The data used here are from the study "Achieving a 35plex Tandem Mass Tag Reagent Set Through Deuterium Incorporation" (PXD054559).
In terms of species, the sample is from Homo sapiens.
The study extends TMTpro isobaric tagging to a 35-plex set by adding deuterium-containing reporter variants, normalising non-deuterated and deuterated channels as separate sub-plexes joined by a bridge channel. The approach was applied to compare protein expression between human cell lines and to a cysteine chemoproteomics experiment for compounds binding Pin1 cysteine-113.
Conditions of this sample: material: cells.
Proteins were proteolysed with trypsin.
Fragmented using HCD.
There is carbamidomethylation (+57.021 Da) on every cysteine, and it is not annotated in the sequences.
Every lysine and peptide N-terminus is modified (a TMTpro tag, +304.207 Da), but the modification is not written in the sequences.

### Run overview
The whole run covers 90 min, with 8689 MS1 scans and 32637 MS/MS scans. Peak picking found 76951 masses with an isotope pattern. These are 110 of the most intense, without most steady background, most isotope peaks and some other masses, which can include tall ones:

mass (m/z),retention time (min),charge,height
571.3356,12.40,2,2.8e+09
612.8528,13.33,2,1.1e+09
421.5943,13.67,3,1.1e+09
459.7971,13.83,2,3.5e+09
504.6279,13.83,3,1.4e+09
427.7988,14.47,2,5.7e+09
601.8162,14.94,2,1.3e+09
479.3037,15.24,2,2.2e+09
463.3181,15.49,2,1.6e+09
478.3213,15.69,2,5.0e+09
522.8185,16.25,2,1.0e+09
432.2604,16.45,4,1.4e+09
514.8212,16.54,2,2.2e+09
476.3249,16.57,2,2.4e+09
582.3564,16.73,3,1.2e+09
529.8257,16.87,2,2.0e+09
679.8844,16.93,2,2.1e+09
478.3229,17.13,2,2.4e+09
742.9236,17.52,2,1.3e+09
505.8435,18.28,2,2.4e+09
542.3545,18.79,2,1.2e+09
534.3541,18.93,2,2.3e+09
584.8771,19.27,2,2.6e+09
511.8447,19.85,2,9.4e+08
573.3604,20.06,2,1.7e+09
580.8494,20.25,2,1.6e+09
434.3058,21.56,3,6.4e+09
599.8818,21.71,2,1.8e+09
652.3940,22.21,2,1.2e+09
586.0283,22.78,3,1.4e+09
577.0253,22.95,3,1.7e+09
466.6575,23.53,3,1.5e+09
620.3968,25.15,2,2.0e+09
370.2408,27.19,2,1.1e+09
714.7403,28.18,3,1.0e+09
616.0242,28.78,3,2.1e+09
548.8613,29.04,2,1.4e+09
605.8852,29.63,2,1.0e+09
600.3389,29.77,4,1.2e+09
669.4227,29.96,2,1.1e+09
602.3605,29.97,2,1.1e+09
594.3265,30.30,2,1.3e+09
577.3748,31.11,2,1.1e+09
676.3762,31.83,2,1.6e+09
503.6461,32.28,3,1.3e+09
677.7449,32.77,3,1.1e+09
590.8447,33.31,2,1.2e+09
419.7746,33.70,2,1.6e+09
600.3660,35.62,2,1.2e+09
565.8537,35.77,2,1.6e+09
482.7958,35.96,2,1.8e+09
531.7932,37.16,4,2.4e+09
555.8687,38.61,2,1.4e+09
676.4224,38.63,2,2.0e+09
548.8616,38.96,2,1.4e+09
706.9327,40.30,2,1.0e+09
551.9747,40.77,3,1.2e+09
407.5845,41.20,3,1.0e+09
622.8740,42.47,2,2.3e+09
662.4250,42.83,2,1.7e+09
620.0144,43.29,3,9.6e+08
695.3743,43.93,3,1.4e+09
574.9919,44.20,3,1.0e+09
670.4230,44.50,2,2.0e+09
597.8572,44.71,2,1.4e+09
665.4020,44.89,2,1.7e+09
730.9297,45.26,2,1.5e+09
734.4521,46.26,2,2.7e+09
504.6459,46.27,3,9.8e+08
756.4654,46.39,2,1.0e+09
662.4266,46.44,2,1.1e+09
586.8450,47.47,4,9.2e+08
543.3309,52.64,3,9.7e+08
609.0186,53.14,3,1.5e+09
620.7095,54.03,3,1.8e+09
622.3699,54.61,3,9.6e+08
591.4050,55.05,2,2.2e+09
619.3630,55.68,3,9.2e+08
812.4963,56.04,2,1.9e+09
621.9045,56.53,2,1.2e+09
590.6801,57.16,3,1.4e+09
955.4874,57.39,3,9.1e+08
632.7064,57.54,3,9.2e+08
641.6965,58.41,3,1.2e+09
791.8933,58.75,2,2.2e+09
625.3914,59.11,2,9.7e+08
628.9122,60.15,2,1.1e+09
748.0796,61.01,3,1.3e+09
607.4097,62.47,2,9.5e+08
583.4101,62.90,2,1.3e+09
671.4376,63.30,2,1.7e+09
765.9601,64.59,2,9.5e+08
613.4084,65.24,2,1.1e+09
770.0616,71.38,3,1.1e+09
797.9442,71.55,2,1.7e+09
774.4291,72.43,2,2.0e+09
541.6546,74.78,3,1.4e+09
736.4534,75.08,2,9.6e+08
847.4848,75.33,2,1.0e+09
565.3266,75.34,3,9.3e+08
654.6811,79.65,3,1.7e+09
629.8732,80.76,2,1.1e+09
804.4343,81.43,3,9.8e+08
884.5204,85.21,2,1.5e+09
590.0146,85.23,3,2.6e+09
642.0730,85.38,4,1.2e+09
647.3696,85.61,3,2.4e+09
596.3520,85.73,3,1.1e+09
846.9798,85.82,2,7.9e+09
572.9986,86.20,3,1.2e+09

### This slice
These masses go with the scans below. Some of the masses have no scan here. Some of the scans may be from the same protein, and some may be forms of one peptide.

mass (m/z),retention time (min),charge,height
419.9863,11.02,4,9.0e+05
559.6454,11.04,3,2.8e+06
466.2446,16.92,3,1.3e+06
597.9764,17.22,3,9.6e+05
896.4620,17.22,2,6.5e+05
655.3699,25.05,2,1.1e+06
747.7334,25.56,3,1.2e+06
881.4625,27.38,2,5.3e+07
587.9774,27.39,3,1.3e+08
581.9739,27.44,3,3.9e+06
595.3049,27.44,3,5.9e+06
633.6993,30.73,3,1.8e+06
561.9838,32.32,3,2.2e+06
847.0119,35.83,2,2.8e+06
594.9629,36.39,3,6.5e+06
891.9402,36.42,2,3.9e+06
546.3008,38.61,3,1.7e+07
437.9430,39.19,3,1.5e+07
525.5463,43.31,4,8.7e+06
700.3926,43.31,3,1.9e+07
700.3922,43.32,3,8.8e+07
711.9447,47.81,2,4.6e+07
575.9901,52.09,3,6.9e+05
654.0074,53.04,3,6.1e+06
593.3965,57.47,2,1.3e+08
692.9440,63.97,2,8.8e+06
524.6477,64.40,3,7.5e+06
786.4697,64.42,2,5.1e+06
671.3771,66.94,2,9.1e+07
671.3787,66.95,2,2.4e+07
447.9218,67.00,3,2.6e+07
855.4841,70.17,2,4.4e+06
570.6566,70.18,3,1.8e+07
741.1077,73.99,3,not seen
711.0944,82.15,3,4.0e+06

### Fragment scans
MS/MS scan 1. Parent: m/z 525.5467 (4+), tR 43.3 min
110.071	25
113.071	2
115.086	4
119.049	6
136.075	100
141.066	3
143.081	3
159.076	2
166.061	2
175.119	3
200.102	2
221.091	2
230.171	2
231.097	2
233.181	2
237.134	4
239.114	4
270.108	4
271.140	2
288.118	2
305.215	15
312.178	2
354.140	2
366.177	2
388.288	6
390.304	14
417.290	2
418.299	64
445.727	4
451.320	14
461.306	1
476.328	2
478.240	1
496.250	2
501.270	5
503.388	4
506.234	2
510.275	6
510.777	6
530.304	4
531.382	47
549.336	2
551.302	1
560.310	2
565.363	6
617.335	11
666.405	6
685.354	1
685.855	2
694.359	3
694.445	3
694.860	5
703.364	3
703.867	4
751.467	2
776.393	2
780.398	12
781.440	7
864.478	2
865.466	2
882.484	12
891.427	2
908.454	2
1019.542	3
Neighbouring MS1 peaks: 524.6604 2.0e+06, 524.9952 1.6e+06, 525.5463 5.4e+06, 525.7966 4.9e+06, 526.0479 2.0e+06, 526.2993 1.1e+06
Annotated peaks: {"136.075": "Imm-Y", "418.299": "b1+", "531.382": "b2+", "110.071": "Imm-H", "305.215": "cleaved tag", "390.304": "a1+", "451.320": "y1+", "882.484": "y5+", "781.440": "y4+", "510.777": "y6++ 13C", "510.275": "y6++", "565.363": "y2+", "666.405": "y3+", "501.270": "y6-H2O++", "694.860": "y10-H2O++ 13C", "503.388": "a2+", "237.134": "internal VH", "703.867": "y10++ 13C", "239.114": "internal HT", "270.108": "internal GTE-H2O", "1019.542": "y6+", "694.445": "b3+", "703.364": "y10++", "694.359": "y10-H2O++", "141.066": "internal GT-H2O", "288.118": "internal GTE", "354.140": "internal HTD", "864.478": "y5-H2O+", "751.467": "b4+", "865.466": "y5-NH3+", "221.091": "internal YG", "366.177": "internal EVH", "231.097": "internal TE", "159.076": "internal GT", "551.302": "y7-NH3++"}
Call: LLYGTEVHTDTNK
Match confidence: 99%
Source protein: Chloride intracellular channel protein 1 (CLIC1, O00299)

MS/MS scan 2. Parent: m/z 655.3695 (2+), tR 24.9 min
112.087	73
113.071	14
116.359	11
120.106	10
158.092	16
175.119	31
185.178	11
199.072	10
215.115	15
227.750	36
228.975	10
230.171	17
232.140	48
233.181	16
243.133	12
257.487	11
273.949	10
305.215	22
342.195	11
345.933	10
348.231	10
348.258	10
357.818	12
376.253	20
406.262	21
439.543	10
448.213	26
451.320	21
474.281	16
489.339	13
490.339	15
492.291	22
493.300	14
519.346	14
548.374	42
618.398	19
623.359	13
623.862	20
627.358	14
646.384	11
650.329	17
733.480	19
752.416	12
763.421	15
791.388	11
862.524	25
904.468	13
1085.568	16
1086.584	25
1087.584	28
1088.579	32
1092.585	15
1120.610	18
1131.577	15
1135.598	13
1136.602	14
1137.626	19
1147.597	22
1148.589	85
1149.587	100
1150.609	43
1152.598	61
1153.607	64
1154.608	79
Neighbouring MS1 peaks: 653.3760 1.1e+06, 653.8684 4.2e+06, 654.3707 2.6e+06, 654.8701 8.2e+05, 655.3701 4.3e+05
Annotated peaks: {"112.087": "Imm-R-NH3", "232.140": "y2+", "175.119": "y1+", "448.213": "y4+", "862.524": "b5+", "305.215": "cleaved tag", "406.262": "b1+", "733.480": "b4+", "158.092": "y1-NH3+", "215.115": "y2-NH3+", "519.346": "b2+", "904.468": "y8+", "791.388": "y7+"}
Call: TITIESEGR
Match confidence: 99%
Source protein: Chromodomain-helicase-DNA-binding protein 9 (CHD9, Q3L8U1)

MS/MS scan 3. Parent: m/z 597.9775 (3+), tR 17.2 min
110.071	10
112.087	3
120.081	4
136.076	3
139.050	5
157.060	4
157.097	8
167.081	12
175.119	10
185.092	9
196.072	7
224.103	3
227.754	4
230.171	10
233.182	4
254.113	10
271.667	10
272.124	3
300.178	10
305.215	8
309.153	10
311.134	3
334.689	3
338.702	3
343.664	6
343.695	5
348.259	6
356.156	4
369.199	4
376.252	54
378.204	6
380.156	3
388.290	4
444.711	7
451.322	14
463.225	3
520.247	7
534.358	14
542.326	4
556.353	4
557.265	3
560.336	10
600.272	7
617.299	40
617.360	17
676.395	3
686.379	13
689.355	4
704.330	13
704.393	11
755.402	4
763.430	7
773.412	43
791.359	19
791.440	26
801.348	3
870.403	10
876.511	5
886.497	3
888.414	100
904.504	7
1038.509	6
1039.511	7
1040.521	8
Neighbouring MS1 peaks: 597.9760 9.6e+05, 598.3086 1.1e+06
Annotated peaks: {"888.414": "y9+", "376.252": "b1+", "773.412": "b6-H2O+", "617.299": "y6+", "791.359": "y8+", "617.360": "b4+", "704.330": "y7+", "686.379": "b5-H2O+", "167.081": "internal PS-H2O", "704.393": "b5+", "254.113": "internal PSS-H2O", "309.153": "y6++", "175.119": "y1+", "560.336": "b3+", "870.403": "y9-H2O+", "185.092": "internal PS", "305.215": "cleaved tag", "157.097": "internal PS-CO", "904.504": "b7+", "444.711": "y9++", "520.247": "y5+", "600.272": "y6-NH3+", "348.259": "a1+", "343.664": "y7-H2O++", "876.511": "a7+", "542.326": "b3-H2O+", "356.156": "internal PGSN", "886.497": "b7-H2O+", "463.225": "y4+", "272.124": "internal PSS", "112.087": "Imm-R-NH3", "676.395": "a5+"}
Call: APSGSSLPSSPGSNSR
Match confidence: 99%
Source protein: BTB/POZ domain-containing protein 9 (BTBD9, Q96Q07)

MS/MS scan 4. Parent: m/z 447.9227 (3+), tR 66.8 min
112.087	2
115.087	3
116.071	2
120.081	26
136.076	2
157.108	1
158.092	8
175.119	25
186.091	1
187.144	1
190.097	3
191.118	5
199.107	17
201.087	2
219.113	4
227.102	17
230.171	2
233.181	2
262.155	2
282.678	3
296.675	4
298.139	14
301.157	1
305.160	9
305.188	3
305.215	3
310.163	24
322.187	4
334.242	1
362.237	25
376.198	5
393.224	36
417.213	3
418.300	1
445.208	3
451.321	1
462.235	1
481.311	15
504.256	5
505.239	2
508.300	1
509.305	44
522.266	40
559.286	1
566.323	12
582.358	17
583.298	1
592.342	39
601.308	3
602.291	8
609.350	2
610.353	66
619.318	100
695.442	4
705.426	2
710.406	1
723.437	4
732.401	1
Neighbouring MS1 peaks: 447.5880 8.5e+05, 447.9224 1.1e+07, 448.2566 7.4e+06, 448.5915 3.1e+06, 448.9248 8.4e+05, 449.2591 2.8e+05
Annotated peaks: {"619.318": "y5+", "610.353": "b3+", "509.305": "b2+", "522.266": "y4+", "592.342": "b3-H2O+", "393.224": "y3+", "120.081": "Imm-F", "175.119": "y1+", "362.237": "b1+", "310.163": "y5++", "227.102": "internal PE", "582.358": "a3+", "199.107": "internal PE-CO", "481.311": "a2+", "298.139": "internal PEA", "305.160": "y2-NH3+", "158.092": "y1-NH3+", "602.291": "y5-NH3+", "191.118": "internal AF-CO", "376.198": "y3-NH3+", "504.256": "y4-H2O+", "695.442": "a4+", "723.437": "b4+", "322.187": "y2+", "219.113": "internal AF", "305.215": "cleaved tag", "445.208": "internal PEAF", "601.308": "y5-H2O+", "112.087": "Imm-R-NH3", "505.239": "y4-NH3+", "201.087": "internal EA", "705.426": "b4-H2O+", "732.401": "y6+", "157.108": "y1-H2O+", "334.242": "a1+", "301.157": "y5-H2O++"}
Call: GFTIPEAFR
Match confidence: 99%
Source protein: Chloride intracellular channel protein 1 (CLIC1, O00299)

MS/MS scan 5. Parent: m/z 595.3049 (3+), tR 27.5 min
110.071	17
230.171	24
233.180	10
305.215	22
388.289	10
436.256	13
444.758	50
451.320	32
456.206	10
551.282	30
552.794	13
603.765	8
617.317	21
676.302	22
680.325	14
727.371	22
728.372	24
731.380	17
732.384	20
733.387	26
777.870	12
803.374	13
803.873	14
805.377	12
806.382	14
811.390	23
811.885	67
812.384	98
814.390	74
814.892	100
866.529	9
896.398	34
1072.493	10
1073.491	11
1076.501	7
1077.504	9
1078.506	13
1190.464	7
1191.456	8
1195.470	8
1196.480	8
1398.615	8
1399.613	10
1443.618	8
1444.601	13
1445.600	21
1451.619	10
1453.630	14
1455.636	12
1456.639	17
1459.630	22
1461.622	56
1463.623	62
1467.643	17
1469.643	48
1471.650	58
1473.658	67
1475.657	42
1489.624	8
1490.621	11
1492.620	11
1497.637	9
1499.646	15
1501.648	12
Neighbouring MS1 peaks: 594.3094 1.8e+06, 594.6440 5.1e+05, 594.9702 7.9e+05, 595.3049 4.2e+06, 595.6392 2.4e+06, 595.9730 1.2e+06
Annotated peaks: {"451.320": "y1+", "551.282": "b2+", "305.215": "cleaved tag", "617.317": "y9++", "680.325": "b3+", "552.794": "y8++", "436.256": "b1+", "866.529": "y6+"}
Call: MDETDASSAVK with a sodium ion in place of a proton (+21.982 Da); the site is not settled
Match confidence: 40%
Alternative assignments: other (confidence 60%)
Source protein: TAR DNA-binding protein 43 (TARDBP, Q13148), if the peptide is right

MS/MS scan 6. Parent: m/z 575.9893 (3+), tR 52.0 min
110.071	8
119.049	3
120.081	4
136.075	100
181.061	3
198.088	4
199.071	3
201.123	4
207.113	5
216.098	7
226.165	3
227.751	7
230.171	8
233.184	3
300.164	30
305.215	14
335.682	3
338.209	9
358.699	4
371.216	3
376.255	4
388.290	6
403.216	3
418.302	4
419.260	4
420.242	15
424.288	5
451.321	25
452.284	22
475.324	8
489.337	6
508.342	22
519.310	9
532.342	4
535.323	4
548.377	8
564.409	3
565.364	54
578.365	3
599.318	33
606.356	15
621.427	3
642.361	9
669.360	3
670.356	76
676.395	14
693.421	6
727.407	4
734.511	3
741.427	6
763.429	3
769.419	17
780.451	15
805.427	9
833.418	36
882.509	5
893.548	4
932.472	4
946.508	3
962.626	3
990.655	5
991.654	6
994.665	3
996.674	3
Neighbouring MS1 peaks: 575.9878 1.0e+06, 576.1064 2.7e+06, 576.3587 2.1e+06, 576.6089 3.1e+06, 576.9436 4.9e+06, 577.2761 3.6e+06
Annotated peaks: {"136.075": "Imm-Y", "670.356": "b3+", "565.364": "y3+", "833.418": "b4+", "599.318": "b2+", "451.321": "y1+", "508.342": "y2+", "452.284": "b1+", "769.419": "b4-CH4SO+", "780.451": "y5+", "606.356": "b3-CH4SO+", "676.395": "y4-NH3+", "305.215": "cleaved tag", "642.361": "a3+", "805.427": "a4+", "216.098": "internal SQ", "693.421": "y4+", "424.288": "a1+", "882.509": "b5-CH4SO+", "201.123": "internal LS", "535.323": "b2-CH4SO+", "120.081": "Imm-F", "893.548": "y6+", "198.088": "internal SQ-H2O", "946.508": "b5+", "763.429": "y5-NH3+", "226.165": "y1++"}
Call: FM(ox)AYLSQGGK
Match confidence: 99%
Source protein: Biotin--protein ligase (HLCS, P50747)

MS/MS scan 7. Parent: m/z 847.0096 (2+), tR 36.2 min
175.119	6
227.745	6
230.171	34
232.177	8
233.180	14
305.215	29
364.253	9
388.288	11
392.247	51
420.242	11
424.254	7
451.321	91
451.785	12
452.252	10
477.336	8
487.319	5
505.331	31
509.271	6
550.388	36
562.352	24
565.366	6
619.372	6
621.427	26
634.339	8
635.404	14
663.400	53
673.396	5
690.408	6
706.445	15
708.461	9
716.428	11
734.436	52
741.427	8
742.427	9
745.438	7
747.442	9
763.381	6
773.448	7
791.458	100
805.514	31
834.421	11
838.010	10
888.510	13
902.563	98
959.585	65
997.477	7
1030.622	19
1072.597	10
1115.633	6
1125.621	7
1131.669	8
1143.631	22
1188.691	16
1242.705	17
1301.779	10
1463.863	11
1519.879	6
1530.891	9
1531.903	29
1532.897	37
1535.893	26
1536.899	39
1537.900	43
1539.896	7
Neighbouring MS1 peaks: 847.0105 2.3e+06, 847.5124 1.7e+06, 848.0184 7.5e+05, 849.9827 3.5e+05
Annotated peaks: {"791.458": "b6+", "902.563": "y6+", "451.321": "y1+", "959.585": "y7+", "663.400": "b4+", "734.436": "b5+", "392.247": "b1+", "550.388": "y2+", "505.331": "b2+", "805.514": "y5+", "305.215": "cleaved tag", "621.427": "y3+", "562.352": "b3+", "1143.631": "b10+", "1030.622": "y8+", "1242.705": "b11+", "1188.691": "y10+", "706.445": "a5+", "635.404": "a4+", "888.510": "b7+", "451.785": "y6++", "716.428": "b5-H2O+", "838.010": "p-H2O++", "1072.597": "b9+", "452.252": "internal PPSAV", "1301.779": "y11+", "708.461": "y4+", "364.253": "a1+", "1131.669": "y9+", "477.336": "a2+", "1125.621": "b10-H2O+", "773.448": "b6-H2O+", "1115.633": "a10+", "487.319": "b2-H2O+"}
Call: SLGTAGPPSAVK
Match confidence: 99%
Source protein: G protein-regulated inducer of neurite outgrowth 1 (GPRIN1, Q7Z2K8)

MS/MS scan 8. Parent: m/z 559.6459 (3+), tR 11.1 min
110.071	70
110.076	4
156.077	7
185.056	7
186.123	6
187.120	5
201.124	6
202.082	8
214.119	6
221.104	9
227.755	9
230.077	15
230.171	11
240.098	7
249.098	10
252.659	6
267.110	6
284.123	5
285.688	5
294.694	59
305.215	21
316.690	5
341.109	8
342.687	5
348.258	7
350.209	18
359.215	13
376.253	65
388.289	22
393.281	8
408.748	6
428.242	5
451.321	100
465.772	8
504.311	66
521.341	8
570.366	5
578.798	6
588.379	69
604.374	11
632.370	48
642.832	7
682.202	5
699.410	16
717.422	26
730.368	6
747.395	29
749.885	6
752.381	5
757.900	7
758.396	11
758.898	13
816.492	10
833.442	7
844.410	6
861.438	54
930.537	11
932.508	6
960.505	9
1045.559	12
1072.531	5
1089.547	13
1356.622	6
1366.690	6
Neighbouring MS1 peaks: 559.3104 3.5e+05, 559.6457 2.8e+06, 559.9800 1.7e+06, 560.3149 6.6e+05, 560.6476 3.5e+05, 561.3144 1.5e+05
Annotated peaks: {"451.321": "y1+", "110.071": "Imm-H", "588.379": "y2+", "504.311": "b2+", "376.253": "b1+", "294.694": "y2++", "861.438": "b5+", "632.370": "b3+", "747.395": "b4+", "717.422": "y3+", "305.215": "cleaved tag", "350.209": "y3-H2O++", "699.410": "y3-H2O+", "230.077": "internal N(deam)N", "1089.547": "b7+", "359.215": "y3++", "1045.559": "y6+", "604.374": "a3+", "930.537": "y5+", "249.098": "internal EH-H2O", "816.492": "y4+", "960.505": "b6+", "465.772": "y5++", "202.082": "internal N(deam)N-CO", "833.442": "a5+", "642.832": "y8-NH3++", "348.258": "a1+", "267.110": "internal EH", "844.410": "b5-NH3+", "186.123": "internal NV-CO", "932.508": "a6+", "408.748": "y4++", "214.119": "internal NV", "730.368": "b4-NH3+", "578.798": "y7-NH3++", "1072.531": "b7-NH3+", "570.366": "y2-H2O+"}
Call: AQQN(deam)NVEHK
Match confidence: 99%
Source protein: Small ribosomal subunit protein eS7 (RPS7, P62081)

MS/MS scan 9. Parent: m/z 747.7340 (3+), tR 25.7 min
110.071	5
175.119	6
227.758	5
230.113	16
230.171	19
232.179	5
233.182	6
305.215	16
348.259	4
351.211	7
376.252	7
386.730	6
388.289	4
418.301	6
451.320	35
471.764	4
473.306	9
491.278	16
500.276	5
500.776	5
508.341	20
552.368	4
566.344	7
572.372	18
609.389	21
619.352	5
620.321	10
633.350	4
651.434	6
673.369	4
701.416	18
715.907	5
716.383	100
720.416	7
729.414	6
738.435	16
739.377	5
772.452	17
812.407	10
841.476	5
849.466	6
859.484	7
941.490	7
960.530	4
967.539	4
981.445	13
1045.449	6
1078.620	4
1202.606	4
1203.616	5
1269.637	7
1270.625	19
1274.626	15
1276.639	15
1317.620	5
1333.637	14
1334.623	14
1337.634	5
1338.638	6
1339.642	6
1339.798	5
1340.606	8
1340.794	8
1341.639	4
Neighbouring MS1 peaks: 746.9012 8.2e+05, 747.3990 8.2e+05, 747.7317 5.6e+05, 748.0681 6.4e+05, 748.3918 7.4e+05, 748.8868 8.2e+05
Annotated peaks: {"451.320": "y1+", "609.389": "y3+", "508.341": "y2+", "701.416": "b4+", "572.372": "b3+", "772.452": "b5+", "305.215": "cleaved tag", "738.435": "y4+", "473.306": "b2+", "720.416": "y4-H2O+", "859.484": "b6+", "849.466": "y5-NH3+", "1203.616": "b10+", "841.476": "b6-H2O+", "967.539": "y6+", "960.530": "b7+"}
Call: PAVEASTGGEATQETGK
Match confidence: 99%
Source protein: 182 kDa tankyrase-1-binding protein (TNKS1BP1, Q9C0C2)

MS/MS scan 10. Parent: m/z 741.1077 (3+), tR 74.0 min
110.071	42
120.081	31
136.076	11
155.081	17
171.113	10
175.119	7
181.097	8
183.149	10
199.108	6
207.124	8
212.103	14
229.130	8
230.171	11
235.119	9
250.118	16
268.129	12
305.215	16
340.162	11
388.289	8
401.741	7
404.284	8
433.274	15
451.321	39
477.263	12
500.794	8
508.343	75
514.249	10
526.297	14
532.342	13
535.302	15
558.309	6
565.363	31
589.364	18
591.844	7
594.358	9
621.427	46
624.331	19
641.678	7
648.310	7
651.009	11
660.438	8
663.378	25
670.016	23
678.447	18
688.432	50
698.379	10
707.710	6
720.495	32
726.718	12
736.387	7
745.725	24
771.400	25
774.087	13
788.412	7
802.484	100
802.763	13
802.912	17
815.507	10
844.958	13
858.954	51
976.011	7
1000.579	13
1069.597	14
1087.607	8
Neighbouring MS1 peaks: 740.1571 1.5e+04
Annotated peaks: {"508.343": "y2+", "688.432": "b4+", "621.427": "y3+", "451.321": "y1+", "720.495": "y4+", "589.364": "b3+", "305.215": "cleaved tag", "433.274": "b1+", "1069.597": "b8-H2O+", "1000.579": "b7+", "532.342": "b2+", "514.249": "internal PTSID", "1087.607": "b8+", "660.438": "a4+"}
Call: QVGVNPTSIDSVVIGK
Match confidence: 99%
Source protein: Aprataxin (APTX, Q7Z2E3)

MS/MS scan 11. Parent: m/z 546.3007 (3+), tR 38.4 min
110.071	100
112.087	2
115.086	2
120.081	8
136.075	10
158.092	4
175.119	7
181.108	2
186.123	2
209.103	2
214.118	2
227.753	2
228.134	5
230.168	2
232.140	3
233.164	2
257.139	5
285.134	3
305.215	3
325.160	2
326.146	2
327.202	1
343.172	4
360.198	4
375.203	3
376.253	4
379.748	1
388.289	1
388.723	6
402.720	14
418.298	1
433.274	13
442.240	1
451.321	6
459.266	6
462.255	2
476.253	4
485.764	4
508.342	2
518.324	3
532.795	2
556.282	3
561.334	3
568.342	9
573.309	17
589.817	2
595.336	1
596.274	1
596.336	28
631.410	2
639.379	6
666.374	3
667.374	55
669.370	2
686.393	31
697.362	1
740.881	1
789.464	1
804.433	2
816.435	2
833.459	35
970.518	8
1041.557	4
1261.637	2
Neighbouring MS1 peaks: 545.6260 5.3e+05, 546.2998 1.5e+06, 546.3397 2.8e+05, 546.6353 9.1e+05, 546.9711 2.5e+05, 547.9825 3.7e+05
Annotated peaks: {"110.071": "Imm-H", "667.374": "b4+", "833.459": "y7+", "686.393": "y6+", "596.336": "b3+", "573.309": "y5+", "402.720": "b5++", "433.274": "b2+", "136.075": "Imm-Y", "568.342": "a3+", "970.518": "y8+", "120.081": "Imm-F", "175.119": "y1+", "639.379": "a4+", "459.266": "y4+", "257.139": "internal HF-CO", "228.134": "internal LN", "485.764": "y8++", "158.092": "y1-NH3+", "360.198": "y3+", "343.172": "y3-NH3+", "376.253": "b1+", "1041.557": "y9+", "476.253": "b6++", "232.140": "y2+", "375.203": "internal FLN", "556.282": "y5-NH3+", "285.134": "internal HF", "305.215": "cleaved tag", "209.103": "internal AH", "181.108": "internal AH-CO", "669.370": "y6-NH3+", "1261.637": "y11+", "804.433": "b5+", "589.817": "b8++", "214.118": "internal NV", "816.435": "y7-NH3+", "112.087": "Imm-R-NH3", "186.123": "internal NV-CO", "532.795": "b7++", "327.202": "internal LNV", "442.240": "y4-NH3+"}
Call: AGYAHFLNVQGR
Match confidence: 99%
Source protein: Iron-sulfur cluster assembly factor IBA57, mitochondrial (IBA57, Q5T440)

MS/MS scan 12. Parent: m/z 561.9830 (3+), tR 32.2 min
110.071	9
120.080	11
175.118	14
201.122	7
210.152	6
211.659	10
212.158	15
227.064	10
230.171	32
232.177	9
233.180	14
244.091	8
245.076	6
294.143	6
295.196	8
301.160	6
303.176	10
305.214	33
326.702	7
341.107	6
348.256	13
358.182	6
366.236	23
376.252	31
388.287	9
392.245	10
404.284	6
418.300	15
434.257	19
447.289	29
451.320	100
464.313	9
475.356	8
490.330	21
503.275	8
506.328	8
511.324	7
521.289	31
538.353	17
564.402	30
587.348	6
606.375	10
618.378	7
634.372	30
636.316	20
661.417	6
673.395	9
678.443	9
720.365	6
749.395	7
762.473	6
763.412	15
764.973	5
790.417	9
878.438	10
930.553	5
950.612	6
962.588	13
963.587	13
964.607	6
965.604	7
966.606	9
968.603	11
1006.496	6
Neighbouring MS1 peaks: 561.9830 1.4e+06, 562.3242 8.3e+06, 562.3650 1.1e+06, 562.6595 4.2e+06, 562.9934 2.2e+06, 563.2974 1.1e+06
Annotated peaks: {"451.320": "y1+", "305.214": "cleaved tag", "521.289": "b2+", "634.372": "b3+", "564.402": "y2+", "434.257": "b1+", "763.412": "b4+", "878.438": "b5+", "606.375": "a3+", "678.443": "y3+", "503.275": "b2-H2O+", "661.417": "y3-NH3+", "1006.496": "b6+"}
Call: ESLEDQNLK
Match confidence: 99%
Source protein: F-box only protein 30 (FBXO30, Q8TB52)

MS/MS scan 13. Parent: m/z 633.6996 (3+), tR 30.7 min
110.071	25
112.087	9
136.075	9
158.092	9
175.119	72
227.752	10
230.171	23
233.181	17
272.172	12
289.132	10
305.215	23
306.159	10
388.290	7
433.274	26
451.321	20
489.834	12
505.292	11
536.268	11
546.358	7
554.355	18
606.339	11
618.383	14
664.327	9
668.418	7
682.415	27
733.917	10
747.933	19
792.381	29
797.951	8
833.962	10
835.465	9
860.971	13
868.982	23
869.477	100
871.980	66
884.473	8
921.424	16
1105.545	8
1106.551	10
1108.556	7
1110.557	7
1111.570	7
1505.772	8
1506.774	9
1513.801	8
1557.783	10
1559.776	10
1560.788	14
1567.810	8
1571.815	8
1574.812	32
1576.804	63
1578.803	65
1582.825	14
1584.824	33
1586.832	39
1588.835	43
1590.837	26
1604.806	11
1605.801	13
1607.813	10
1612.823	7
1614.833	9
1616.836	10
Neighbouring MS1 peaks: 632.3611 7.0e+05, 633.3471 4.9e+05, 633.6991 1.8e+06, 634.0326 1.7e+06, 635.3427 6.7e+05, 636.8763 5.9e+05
Annotated peaks: {"175.119": "y1+", "792.381": "y6+", "682.415": "b6++", "433.274": "b1+", "305.215": "cleaved tag", "747.933": "b7++", "554.355": "b4++", "921.424": "y7+", "618.383": "b5++", "489.834": "b3++", "536.268": "y4+", "733.917": "y9++", "306.159": "y2+", "289.132": "y2-NH3+", "158.092": "y1-NH3+", "112.087": "Imm-R-NH3", "664.327": "y5+", "546.358": "b2+"}
Call: QLKEQQMVMR
Match confidence: 99%
Source protein: Protein transport protein Sec61 subunit alpha isoform 2 (SEC61A2, Q9H9S3) (or a close relative)

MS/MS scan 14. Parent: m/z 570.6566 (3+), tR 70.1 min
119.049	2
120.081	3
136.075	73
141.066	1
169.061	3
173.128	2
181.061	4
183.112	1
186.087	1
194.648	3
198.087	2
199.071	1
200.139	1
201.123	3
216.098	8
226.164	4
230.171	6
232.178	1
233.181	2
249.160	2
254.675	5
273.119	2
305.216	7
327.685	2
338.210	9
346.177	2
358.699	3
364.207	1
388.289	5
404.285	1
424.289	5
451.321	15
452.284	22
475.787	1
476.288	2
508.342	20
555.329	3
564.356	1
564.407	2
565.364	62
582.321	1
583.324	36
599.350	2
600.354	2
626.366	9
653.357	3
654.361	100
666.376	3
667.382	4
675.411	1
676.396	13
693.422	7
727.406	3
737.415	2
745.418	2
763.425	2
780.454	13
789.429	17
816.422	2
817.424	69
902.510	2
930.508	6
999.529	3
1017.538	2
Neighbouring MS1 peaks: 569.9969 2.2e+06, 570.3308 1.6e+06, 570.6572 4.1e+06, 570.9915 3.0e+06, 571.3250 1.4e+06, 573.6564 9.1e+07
Against scan 6, this peptide measures about 16.00 Da lighter. Shared peaks include that scan's b1+, y1+, y1++, y2+, y3+, y4+ and y5+. Moved by the same mass: scan 6's b2+ to 583.324, b3+ to 654.361, b4+ to 817.424, b5+ to 930.508.
Annotated peaks: {"654.361": "b3+", "136.075": "Imm-Y", "817.424": "b4+", "565.364": "y3+", "583.324": "b2+", "452.284": "b1+", "508.342": "y2+", "789.429": "a4+", "451.321": "y1+", "676.396": "y4-NH3+", "780.454": "y5+", "626.366": "a3+", "216.098": "internal SQ", "305.216": "cleaved tag", "693.422": "y4+", "930.508": "b5+", "254.675": "y2++", "424.289": "a1+", "226.164": "y1++", "999.529": "b6-H2O+", "120.081": "Imm-F", "201.123": "internal LS", "555.329": "a2+", "198.087": "internal SQ-H2O", "273.119": "internal SQG", "1017.538": "b6+", "173.128": "internal LS-CO", "902.510": "a5+", "763.425": "y5-NH3+", "675.411": "y4-H2O+", "186.087": "internal QG", "183.112": "internal LS-H2O"}
Call: FMAYLSQGGK
Match confidence: 99%
Source protein: Biotin--protein ligase (HLCS, P50747)

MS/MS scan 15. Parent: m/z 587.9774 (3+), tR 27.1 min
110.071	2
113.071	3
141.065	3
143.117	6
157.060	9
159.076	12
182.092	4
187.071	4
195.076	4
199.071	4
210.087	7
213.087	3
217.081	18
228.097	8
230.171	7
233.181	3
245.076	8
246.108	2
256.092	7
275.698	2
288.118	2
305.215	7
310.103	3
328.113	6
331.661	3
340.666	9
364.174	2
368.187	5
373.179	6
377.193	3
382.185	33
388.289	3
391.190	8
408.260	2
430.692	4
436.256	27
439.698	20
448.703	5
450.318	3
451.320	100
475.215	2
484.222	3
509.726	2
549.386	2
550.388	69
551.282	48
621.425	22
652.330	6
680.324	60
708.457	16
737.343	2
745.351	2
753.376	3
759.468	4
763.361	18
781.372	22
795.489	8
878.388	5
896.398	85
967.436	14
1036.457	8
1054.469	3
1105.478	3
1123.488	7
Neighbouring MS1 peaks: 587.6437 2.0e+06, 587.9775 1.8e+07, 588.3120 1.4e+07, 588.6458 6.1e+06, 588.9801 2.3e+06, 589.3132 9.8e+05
Annotated peaks: {"451.320": "y1+", "896.398": "b5+", "550.388": "y2+", "680.324": "b3+", "551.282": "b2+", "436.256": "b1+", "781.372": "b4+", "621.425": "y3+", "217.081": "internal TD", "763.361": "b4-H2O+", "708.457": "y4+", "967.436": "b6+", "159.076": "internal AS", "228.097": "internal ASS-H2O", "795.489": "y5+", "1036.457": "b7-H2O+", "245.076": "internal DE", "305.215": "cleaved tag", "1123.488": "b8-H2O+", "652.330": "a3+", "878.388": "b5-H2O+", "187.071": "internal DA", "199.071": "internal TD-H2O", "141.065": "internal AS-H2O", "1054.469": "b7+", "753.376": "a4+", "275.698": "y2++", "408.260": "a1+", "246.108": "internal ASS", "288.118": "internal TDA"}
Call: MDETDASSAVK
Match confidence: 99%
Source protein: TAR DNA-binding protein 43 (TARDBP, Q13148)

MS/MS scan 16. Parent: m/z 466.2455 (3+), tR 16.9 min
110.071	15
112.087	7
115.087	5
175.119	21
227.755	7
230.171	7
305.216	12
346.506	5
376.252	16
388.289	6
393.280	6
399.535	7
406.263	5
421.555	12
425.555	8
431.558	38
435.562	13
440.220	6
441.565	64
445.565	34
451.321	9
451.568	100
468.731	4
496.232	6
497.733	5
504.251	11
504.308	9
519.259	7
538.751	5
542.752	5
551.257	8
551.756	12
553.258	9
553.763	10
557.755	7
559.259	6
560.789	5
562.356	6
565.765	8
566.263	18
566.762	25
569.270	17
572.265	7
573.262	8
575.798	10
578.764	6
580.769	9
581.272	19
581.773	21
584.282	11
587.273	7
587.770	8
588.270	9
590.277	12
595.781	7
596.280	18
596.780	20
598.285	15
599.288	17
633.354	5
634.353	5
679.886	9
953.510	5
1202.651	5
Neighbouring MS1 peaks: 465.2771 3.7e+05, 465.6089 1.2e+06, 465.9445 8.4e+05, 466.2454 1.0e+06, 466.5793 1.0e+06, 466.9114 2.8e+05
Annotated peaks: none
Call: unidentified

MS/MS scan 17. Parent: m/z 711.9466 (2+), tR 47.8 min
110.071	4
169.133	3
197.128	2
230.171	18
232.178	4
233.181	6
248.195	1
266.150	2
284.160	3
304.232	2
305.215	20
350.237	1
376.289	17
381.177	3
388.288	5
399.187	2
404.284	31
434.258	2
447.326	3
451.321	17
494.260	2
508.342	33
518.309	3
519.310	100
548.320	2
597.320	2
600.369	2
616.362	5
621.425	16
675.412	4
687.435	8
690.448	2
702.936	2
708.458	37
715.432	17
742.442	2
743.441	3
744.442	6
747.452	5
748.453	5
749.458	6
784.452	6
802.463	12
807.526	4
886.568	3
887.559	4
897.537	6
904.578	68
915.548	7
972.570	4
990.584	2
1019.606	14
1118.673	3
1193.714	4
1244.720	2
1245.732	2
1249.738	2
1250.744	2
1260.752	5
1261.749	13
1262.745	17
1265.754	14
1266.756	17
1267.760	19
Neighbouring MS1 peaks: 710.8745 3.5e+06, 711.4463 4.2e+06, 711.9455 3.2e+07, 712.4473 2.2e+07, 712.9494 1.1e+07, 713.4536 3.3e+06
Annotated peaks: {"519.310": "b2+", "904.578": "y6+", "708.458": "y4+", "508.342": "y2+", "404.284": "b1+", "305.215": "cleaved tag", "715.432": "b4+", "451.321": "y1+", "376.289": "a1+", "621.425": "y3+", "1019.606": "y7+", "802.463": "b5+", "687.435": "a4+", "915.548": "b6+", "784.452": "b5-H2O+", "897.537": "b6-H2O+", "616.362": "b3+", "972.570": "b7+", "807.526": "y5+", "887.559": "y6-NH3+", "284.160": "internal PVS", "886.568": "y6-H2O+", "169.133": "internal PV-CO", "197.128": "internal PV", "399.187": "internal DPVS", "266.150": "internal PVS-H2O", "690.448": "y4-H2O+", "702.936": "p-H2O++"}
Call: VDPVSLGK
Match confidence: 99%
Source protein: G protein-regulated inducer of neurite outgrowth 1 (GPRIN1, Q7Z2K8)

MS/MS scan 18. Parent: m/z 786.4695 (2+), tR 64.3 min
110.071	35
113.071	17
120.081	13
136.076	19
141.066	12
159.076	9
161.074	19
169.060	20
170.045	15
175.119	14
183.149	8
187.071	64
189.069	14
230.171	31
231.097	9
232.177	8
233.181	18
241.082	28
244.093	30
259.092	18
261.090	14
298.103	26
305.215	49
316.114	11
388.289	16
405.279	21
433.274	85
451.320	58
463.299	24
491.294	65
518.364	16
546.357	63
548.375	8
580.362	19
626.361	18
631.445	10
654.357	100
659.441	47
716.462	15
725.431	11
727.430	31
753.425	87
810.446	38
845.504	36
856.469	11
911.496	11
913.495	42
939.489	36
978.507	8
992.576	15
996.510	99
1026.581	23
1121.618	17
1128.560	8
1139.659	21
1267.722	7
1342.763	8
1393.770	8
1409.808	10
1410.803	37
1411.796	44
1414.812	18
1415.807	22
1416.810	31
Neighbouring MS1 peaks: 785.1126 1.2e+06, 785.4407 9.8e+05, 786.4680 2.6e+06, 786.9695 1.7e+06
Annotated peaks: {"433.274": "b1+", "546.357": "b2+", "451.320": "y1+", "305.215": "cleaved tag", "659.441": "b3+", "913.495": "y5+", "845.504": "b5+", "727.430": "y3+", "1026.581": "y6+", "1139.659": "y7+", "405.279": "a1+", "580.362": "y2+", "1121.618": "b7+", "518.364": "a2+", "716.462": "b4+", "992.576": "b6+", "120.081": "Imm-F", "856.469": "y4+", "631.445": "a3+"}
Call: QLLGEFEK
Match confidence: 99%
Source protein: Protein OS-9 (OS9, Q13438)

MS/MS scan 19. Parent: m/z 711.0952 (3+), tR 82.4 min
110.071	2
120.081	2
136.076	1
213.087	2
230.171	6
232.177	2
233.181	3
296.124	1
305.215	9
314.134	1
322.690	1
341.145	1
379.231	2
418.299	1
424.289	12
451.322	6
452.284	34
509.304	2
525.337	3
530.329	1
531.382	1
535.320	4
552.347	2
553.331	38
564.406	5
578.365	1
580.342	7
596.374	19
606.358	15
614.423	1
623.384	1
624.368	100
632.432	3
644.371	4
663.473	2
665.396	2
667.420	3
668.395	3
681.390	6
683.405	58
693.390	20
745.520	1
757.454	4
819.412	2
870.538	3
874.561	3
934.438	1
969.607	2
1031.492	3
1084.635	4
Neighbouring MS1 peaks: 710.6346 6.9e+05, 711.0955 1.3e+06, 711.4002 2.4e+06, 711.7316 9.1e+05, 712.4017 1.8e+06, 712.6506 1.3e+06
Annotated peaks: {"305.215": "cleaved tag", "451.322": "y1+", "564.406": "y2+", "757.454": "b4+", "644.371": "b3+", "1084.635": "b7+", "870.538": "b5+", "969.607": "b6+", "663.473": "y3+", "530.329": "b2+"}
Call: PQNLLVDPDTAVLK
Match confidence: 90%
Source protein: Glycogen synthase kinase-3 alpha (GSK3A, P49840)

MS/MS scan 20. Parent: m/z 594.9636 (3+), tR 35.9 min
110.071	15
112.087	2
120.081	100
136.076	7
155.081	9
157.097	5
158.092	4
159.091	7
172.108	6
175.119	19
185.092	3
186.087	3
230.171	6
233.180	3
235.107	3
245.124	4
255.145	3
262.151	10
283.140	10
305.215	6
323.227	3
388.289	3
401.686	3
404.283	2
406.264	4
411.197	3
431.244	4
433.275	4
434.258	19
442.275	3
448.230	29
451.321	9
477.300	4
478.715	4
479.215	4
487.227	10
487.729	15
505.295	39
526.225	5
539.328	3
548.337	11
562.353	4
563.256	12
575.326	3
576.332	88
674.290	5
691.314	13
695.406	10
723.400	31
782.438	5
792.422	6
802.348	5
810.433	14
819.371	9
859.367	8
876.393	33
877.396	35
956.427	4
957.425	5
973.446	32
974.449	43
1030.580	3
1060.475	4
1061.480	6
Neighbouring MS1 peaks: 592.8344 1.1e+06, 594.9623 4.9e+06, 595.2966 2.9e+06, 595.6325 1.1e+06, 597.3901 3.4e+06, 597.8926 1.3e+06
Annotated peaks: {"120.081": "Imm-F", "576.332": "b3+", "505.295": "b2+", "877.396": "y7+ 13C", "876.393": "y7+", "973.446": "y8+", "723.400": "b4+", "448.230": "y3+", "434.258": "b1+", "175.119": "y1+", "810.433": "b5+", "691.314": "y5+", "563.256": "y4+", "548.337": "a3+", "695.406": "a4+", "262.151": "y2+", "283.140": "internal PGQ", "487.227": "y8++", "155.081": "internal PG", "819.371": "y6+", "859.367": "y7-NH3+", "159.091": "Imm-W", "792.422": "b5-H2O+", "305.215": "cleaved tag", "157.097": "internal SP-CO", "802.348": "y6-NH3+", "674.290": "y5-NH3+", "782.438": "a5+", "526.225": "internal PGQQD", "957.425": "y8-NH3+ 13C", "406.264": "a1+", "479.215": "y8-NH3++ 13C", "478.715": "y8-NH3++", "956.427": "y8-NH3+", "158.092": "y1-NH3+", "245.124": "y2-NH3+", "477.300": "a2+", "1060.475": "y9+", "185.092": "internal SP", "411.197": "internal PGQQ", "235.107": "internal FS", "186.087": "internal GQ", "112.087": "Imm-R-NH3"}
Call: EAAFSPGQQDWSR
Match confidence: 99%
Source protein: 182 kDa tankyrase-1-binding protein (TNKS1BP1, Q9C0C2)

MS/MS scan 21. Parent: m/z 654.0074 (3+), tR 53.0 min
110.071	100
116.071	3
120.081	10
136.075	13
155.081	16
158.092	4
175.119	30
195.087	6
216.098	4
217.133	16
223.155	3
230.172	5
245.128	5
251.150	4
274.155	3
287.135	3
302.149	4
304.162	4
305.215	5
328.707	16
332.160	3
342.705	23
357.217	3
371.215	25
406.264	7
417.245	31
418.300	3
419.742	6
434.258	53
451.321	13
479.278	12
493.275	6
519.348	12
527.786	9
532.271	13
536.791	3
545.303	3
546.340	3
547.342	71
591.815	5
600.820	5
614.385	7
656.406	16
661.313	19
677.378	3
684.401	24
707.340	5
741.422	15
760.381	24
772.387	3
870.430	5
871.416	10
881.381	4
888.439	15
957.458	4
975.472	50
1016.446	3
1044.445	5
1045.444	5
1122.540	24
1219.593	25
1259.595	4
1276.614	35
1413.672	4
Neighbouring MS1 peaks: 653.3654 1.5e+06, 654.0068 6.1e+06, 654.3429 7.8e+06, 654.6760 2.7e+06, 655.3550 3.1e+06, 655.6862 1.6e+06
Annotated peaks: {"110.071": "Imm-H", "547.342": "b2+", "434.258": "b1+", "975.472": "y8+", "1276.614": "y11+", "417.245": "y3+", "175.119": "y1+", "371.215": "b4++", "1219.593": "y10+", "760.381": "y6+", "684.401": "b3+", "1122.540": "y9+", "342.705": "b3++", "661.313": "y5+", "155.081": "internal GP", "656.406": "a3+", "217.133": "internal PF-CO", "888.439": "y7+", "741.422": "b4+", "532.271": "y4+", "519.348": "a2+", "120.081": "Imm-F", "871.416": "y7-NH3+", "527.786": "b7-H2O++", "406.264": "a1+", "195.087": "internal HG", "419.742": "b5++", "493.275": "b6++", "870.430": "y7-H2O+", "305.215": "cleaved tag", "707.340": "y12++", "245.128": "internal PF", "591.815": "b8-H2O++", "600.820": "b8++", "302.149": "internal GPF", "1259.595": "y11-NH3+", "216.098": "internal SQ", "1413.672": "y12+", "304.162": "y2+", "158.092": "y1-NH3+", "251.150": "internal LH", "957.458": "y8-H2O+", "287.135": "y2-NH3+", "536.791": "b7++", "772.387": "b11++", "223.155": "internal LH-CO", "332.160": "internal PFS"}
Call: ELHGPFSQVEDLER
Match confidence: 99%
Source protein: Kinesin-like protein KIF22 (KIF22, Q14807)

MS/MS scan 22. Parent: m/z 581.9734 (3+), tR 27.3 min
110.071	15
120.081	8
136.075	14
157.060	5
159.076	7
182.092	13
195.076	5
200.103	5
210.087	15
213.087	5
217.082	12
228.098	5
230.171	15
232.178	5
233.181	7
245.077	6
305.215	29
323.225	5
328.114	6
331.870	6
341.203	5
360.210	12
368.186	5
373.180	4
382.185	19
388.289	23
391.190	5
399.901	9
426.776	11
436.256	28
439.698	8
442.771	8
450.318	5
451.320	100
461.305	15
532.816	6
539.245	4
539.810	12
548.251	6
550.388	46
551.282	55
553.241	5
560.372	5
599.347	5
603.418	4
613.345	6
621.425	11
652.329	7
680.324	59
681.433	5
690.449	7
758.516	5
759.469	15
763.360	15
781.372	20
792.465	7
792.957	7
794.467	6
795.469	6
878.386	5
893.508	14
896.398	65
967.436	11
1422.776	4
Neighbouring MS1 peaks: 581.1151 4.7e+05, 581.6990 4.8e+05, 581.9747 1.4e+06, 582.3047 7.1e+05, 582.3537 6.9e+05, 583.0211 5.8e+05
Annotated peaks: none
Call: unassigned

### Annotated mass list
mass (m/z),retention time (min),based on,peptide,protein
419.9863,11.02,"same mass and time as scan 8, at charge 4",AQQN(deam)NVEHK,RPS7
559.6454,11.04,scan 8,AQQN(deam)NVEHK,RPS7
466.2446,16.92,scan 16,not assigned,-
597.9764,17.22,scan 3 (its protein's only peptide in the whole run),APSGSSLPSSPGSNSR,BTBD9 (rests on one peptide)
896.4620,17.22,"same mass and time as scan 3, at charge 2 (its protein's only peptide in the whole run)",APSGSSLPSSPGSNSR,BTBD9 (rests on one peptide)
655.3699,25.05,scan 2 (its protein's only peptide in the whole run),TITIESEGR,CHD9 (rests on one peptide)
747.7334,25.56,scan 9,PAVEASTGGEATQETGK,TNKS1BP1
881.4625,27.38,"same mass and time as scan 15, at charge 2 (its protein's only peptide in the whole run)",MDETDASSAVK,TARDBP (rests on one peptide)
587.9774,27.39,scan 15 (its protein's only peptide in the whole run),MDETDASSAVK,TARDBP (rests on one peptide)
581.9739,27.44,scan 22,not assigned,-
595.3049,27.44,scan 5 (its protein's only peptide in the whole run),"MDETDASSAVK, carrying a sodium ion in place of a proton (+21.982 Da) at an undetermined site (only a guess)","TARDBP, if the peptide is right (rests on one peptide)"
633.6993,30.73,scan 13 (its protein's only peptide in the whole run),QLKEQQMVMR,SEC61A2 (or a close relative) (rests on one peptide)
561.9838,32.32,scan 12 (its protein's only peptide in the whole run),ESLEDQNLK,FBXO30 (rests on one peptide)
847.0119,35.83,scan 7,SLGTAGPPSAVK,GPRIN1
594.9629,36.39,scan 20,EAAFSPGQQDWSR,TNKS1BP1
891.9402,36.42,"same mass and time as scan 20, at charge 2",EAAFSPGQQDWSR,TNKS1BP1
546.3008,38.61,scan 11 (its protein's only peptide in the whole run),AGYAHFLNVQGR,IBA57 (rests on one peptide)
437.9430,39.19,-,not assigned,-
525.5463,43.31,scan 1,LLYGTEVHTDTNK,CLIC1
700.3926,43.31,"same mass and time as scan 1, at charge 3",LLYGTEVHTDTNK,CLIC1
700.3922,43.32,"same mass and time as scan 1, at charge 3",LLYGTEVHTDTNK,CLIC1
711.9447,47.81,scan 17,VDPVSLGK,GPRIN1
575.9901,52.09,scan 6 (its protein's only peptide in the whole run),FM(ox)AYLSQGGK,HLCS (rests on one peptide)
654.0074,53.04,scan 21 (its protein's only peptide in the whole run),ELHGPFSQVEDLER,KIF22 (rests on one peptide)
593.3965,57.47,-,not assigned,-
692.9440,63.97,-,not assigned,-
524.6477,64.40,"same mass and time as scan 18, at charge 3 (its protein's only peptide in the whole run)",QLLGEFEK,OS9 (rests on one peptide)
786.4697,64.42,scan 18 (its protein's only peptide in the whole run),QLLGEFEK,OS9 (rests on one peptide)
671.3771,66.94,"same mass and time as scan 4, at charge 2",GFTIPEAFR,CLIC1
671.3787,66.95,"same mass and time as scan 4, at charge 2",GFTIPEAFR,CLIC1
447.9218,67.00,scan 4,GFTIPEAFR,CLIC1
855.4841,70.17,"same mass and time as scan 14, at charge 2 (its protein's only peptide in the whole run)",FMAYLSQGGK,HLCS (rests on one peptide)
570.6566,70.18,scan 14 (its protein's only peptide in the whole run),FMAYLSQGGK,HLCS (rests on one peptide)
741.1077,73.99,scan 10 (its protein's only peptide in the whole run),QVGVNPTSIDSVVIGK,APTX (rests on one peptide)
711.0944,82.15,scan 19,PQNLLVDPDTAVLK,GSK3A

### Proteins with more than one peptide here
- Scans 1 and 4: 2 peptides of Chloride intracellular channel protein 1 (CLIC1, O00299). These scans cover residues 67-79 and 196-204 of its 241 residues.
- Scans 7 and 17: 2 peptides of G protein-regulated inducer of neurite outgrowth 1 (GPRIN1, Q7Z2K8). These scans cover residues 416-423 and 499-510 of its 1008 residues.
- Scans 9 and 20: 2 peptides of 182 kDa tankyrase-1-binding protein (TNKS1BP1, Q9C0C2). These scans cover residues 103-119 and 1099-1111 of its 1729 residues.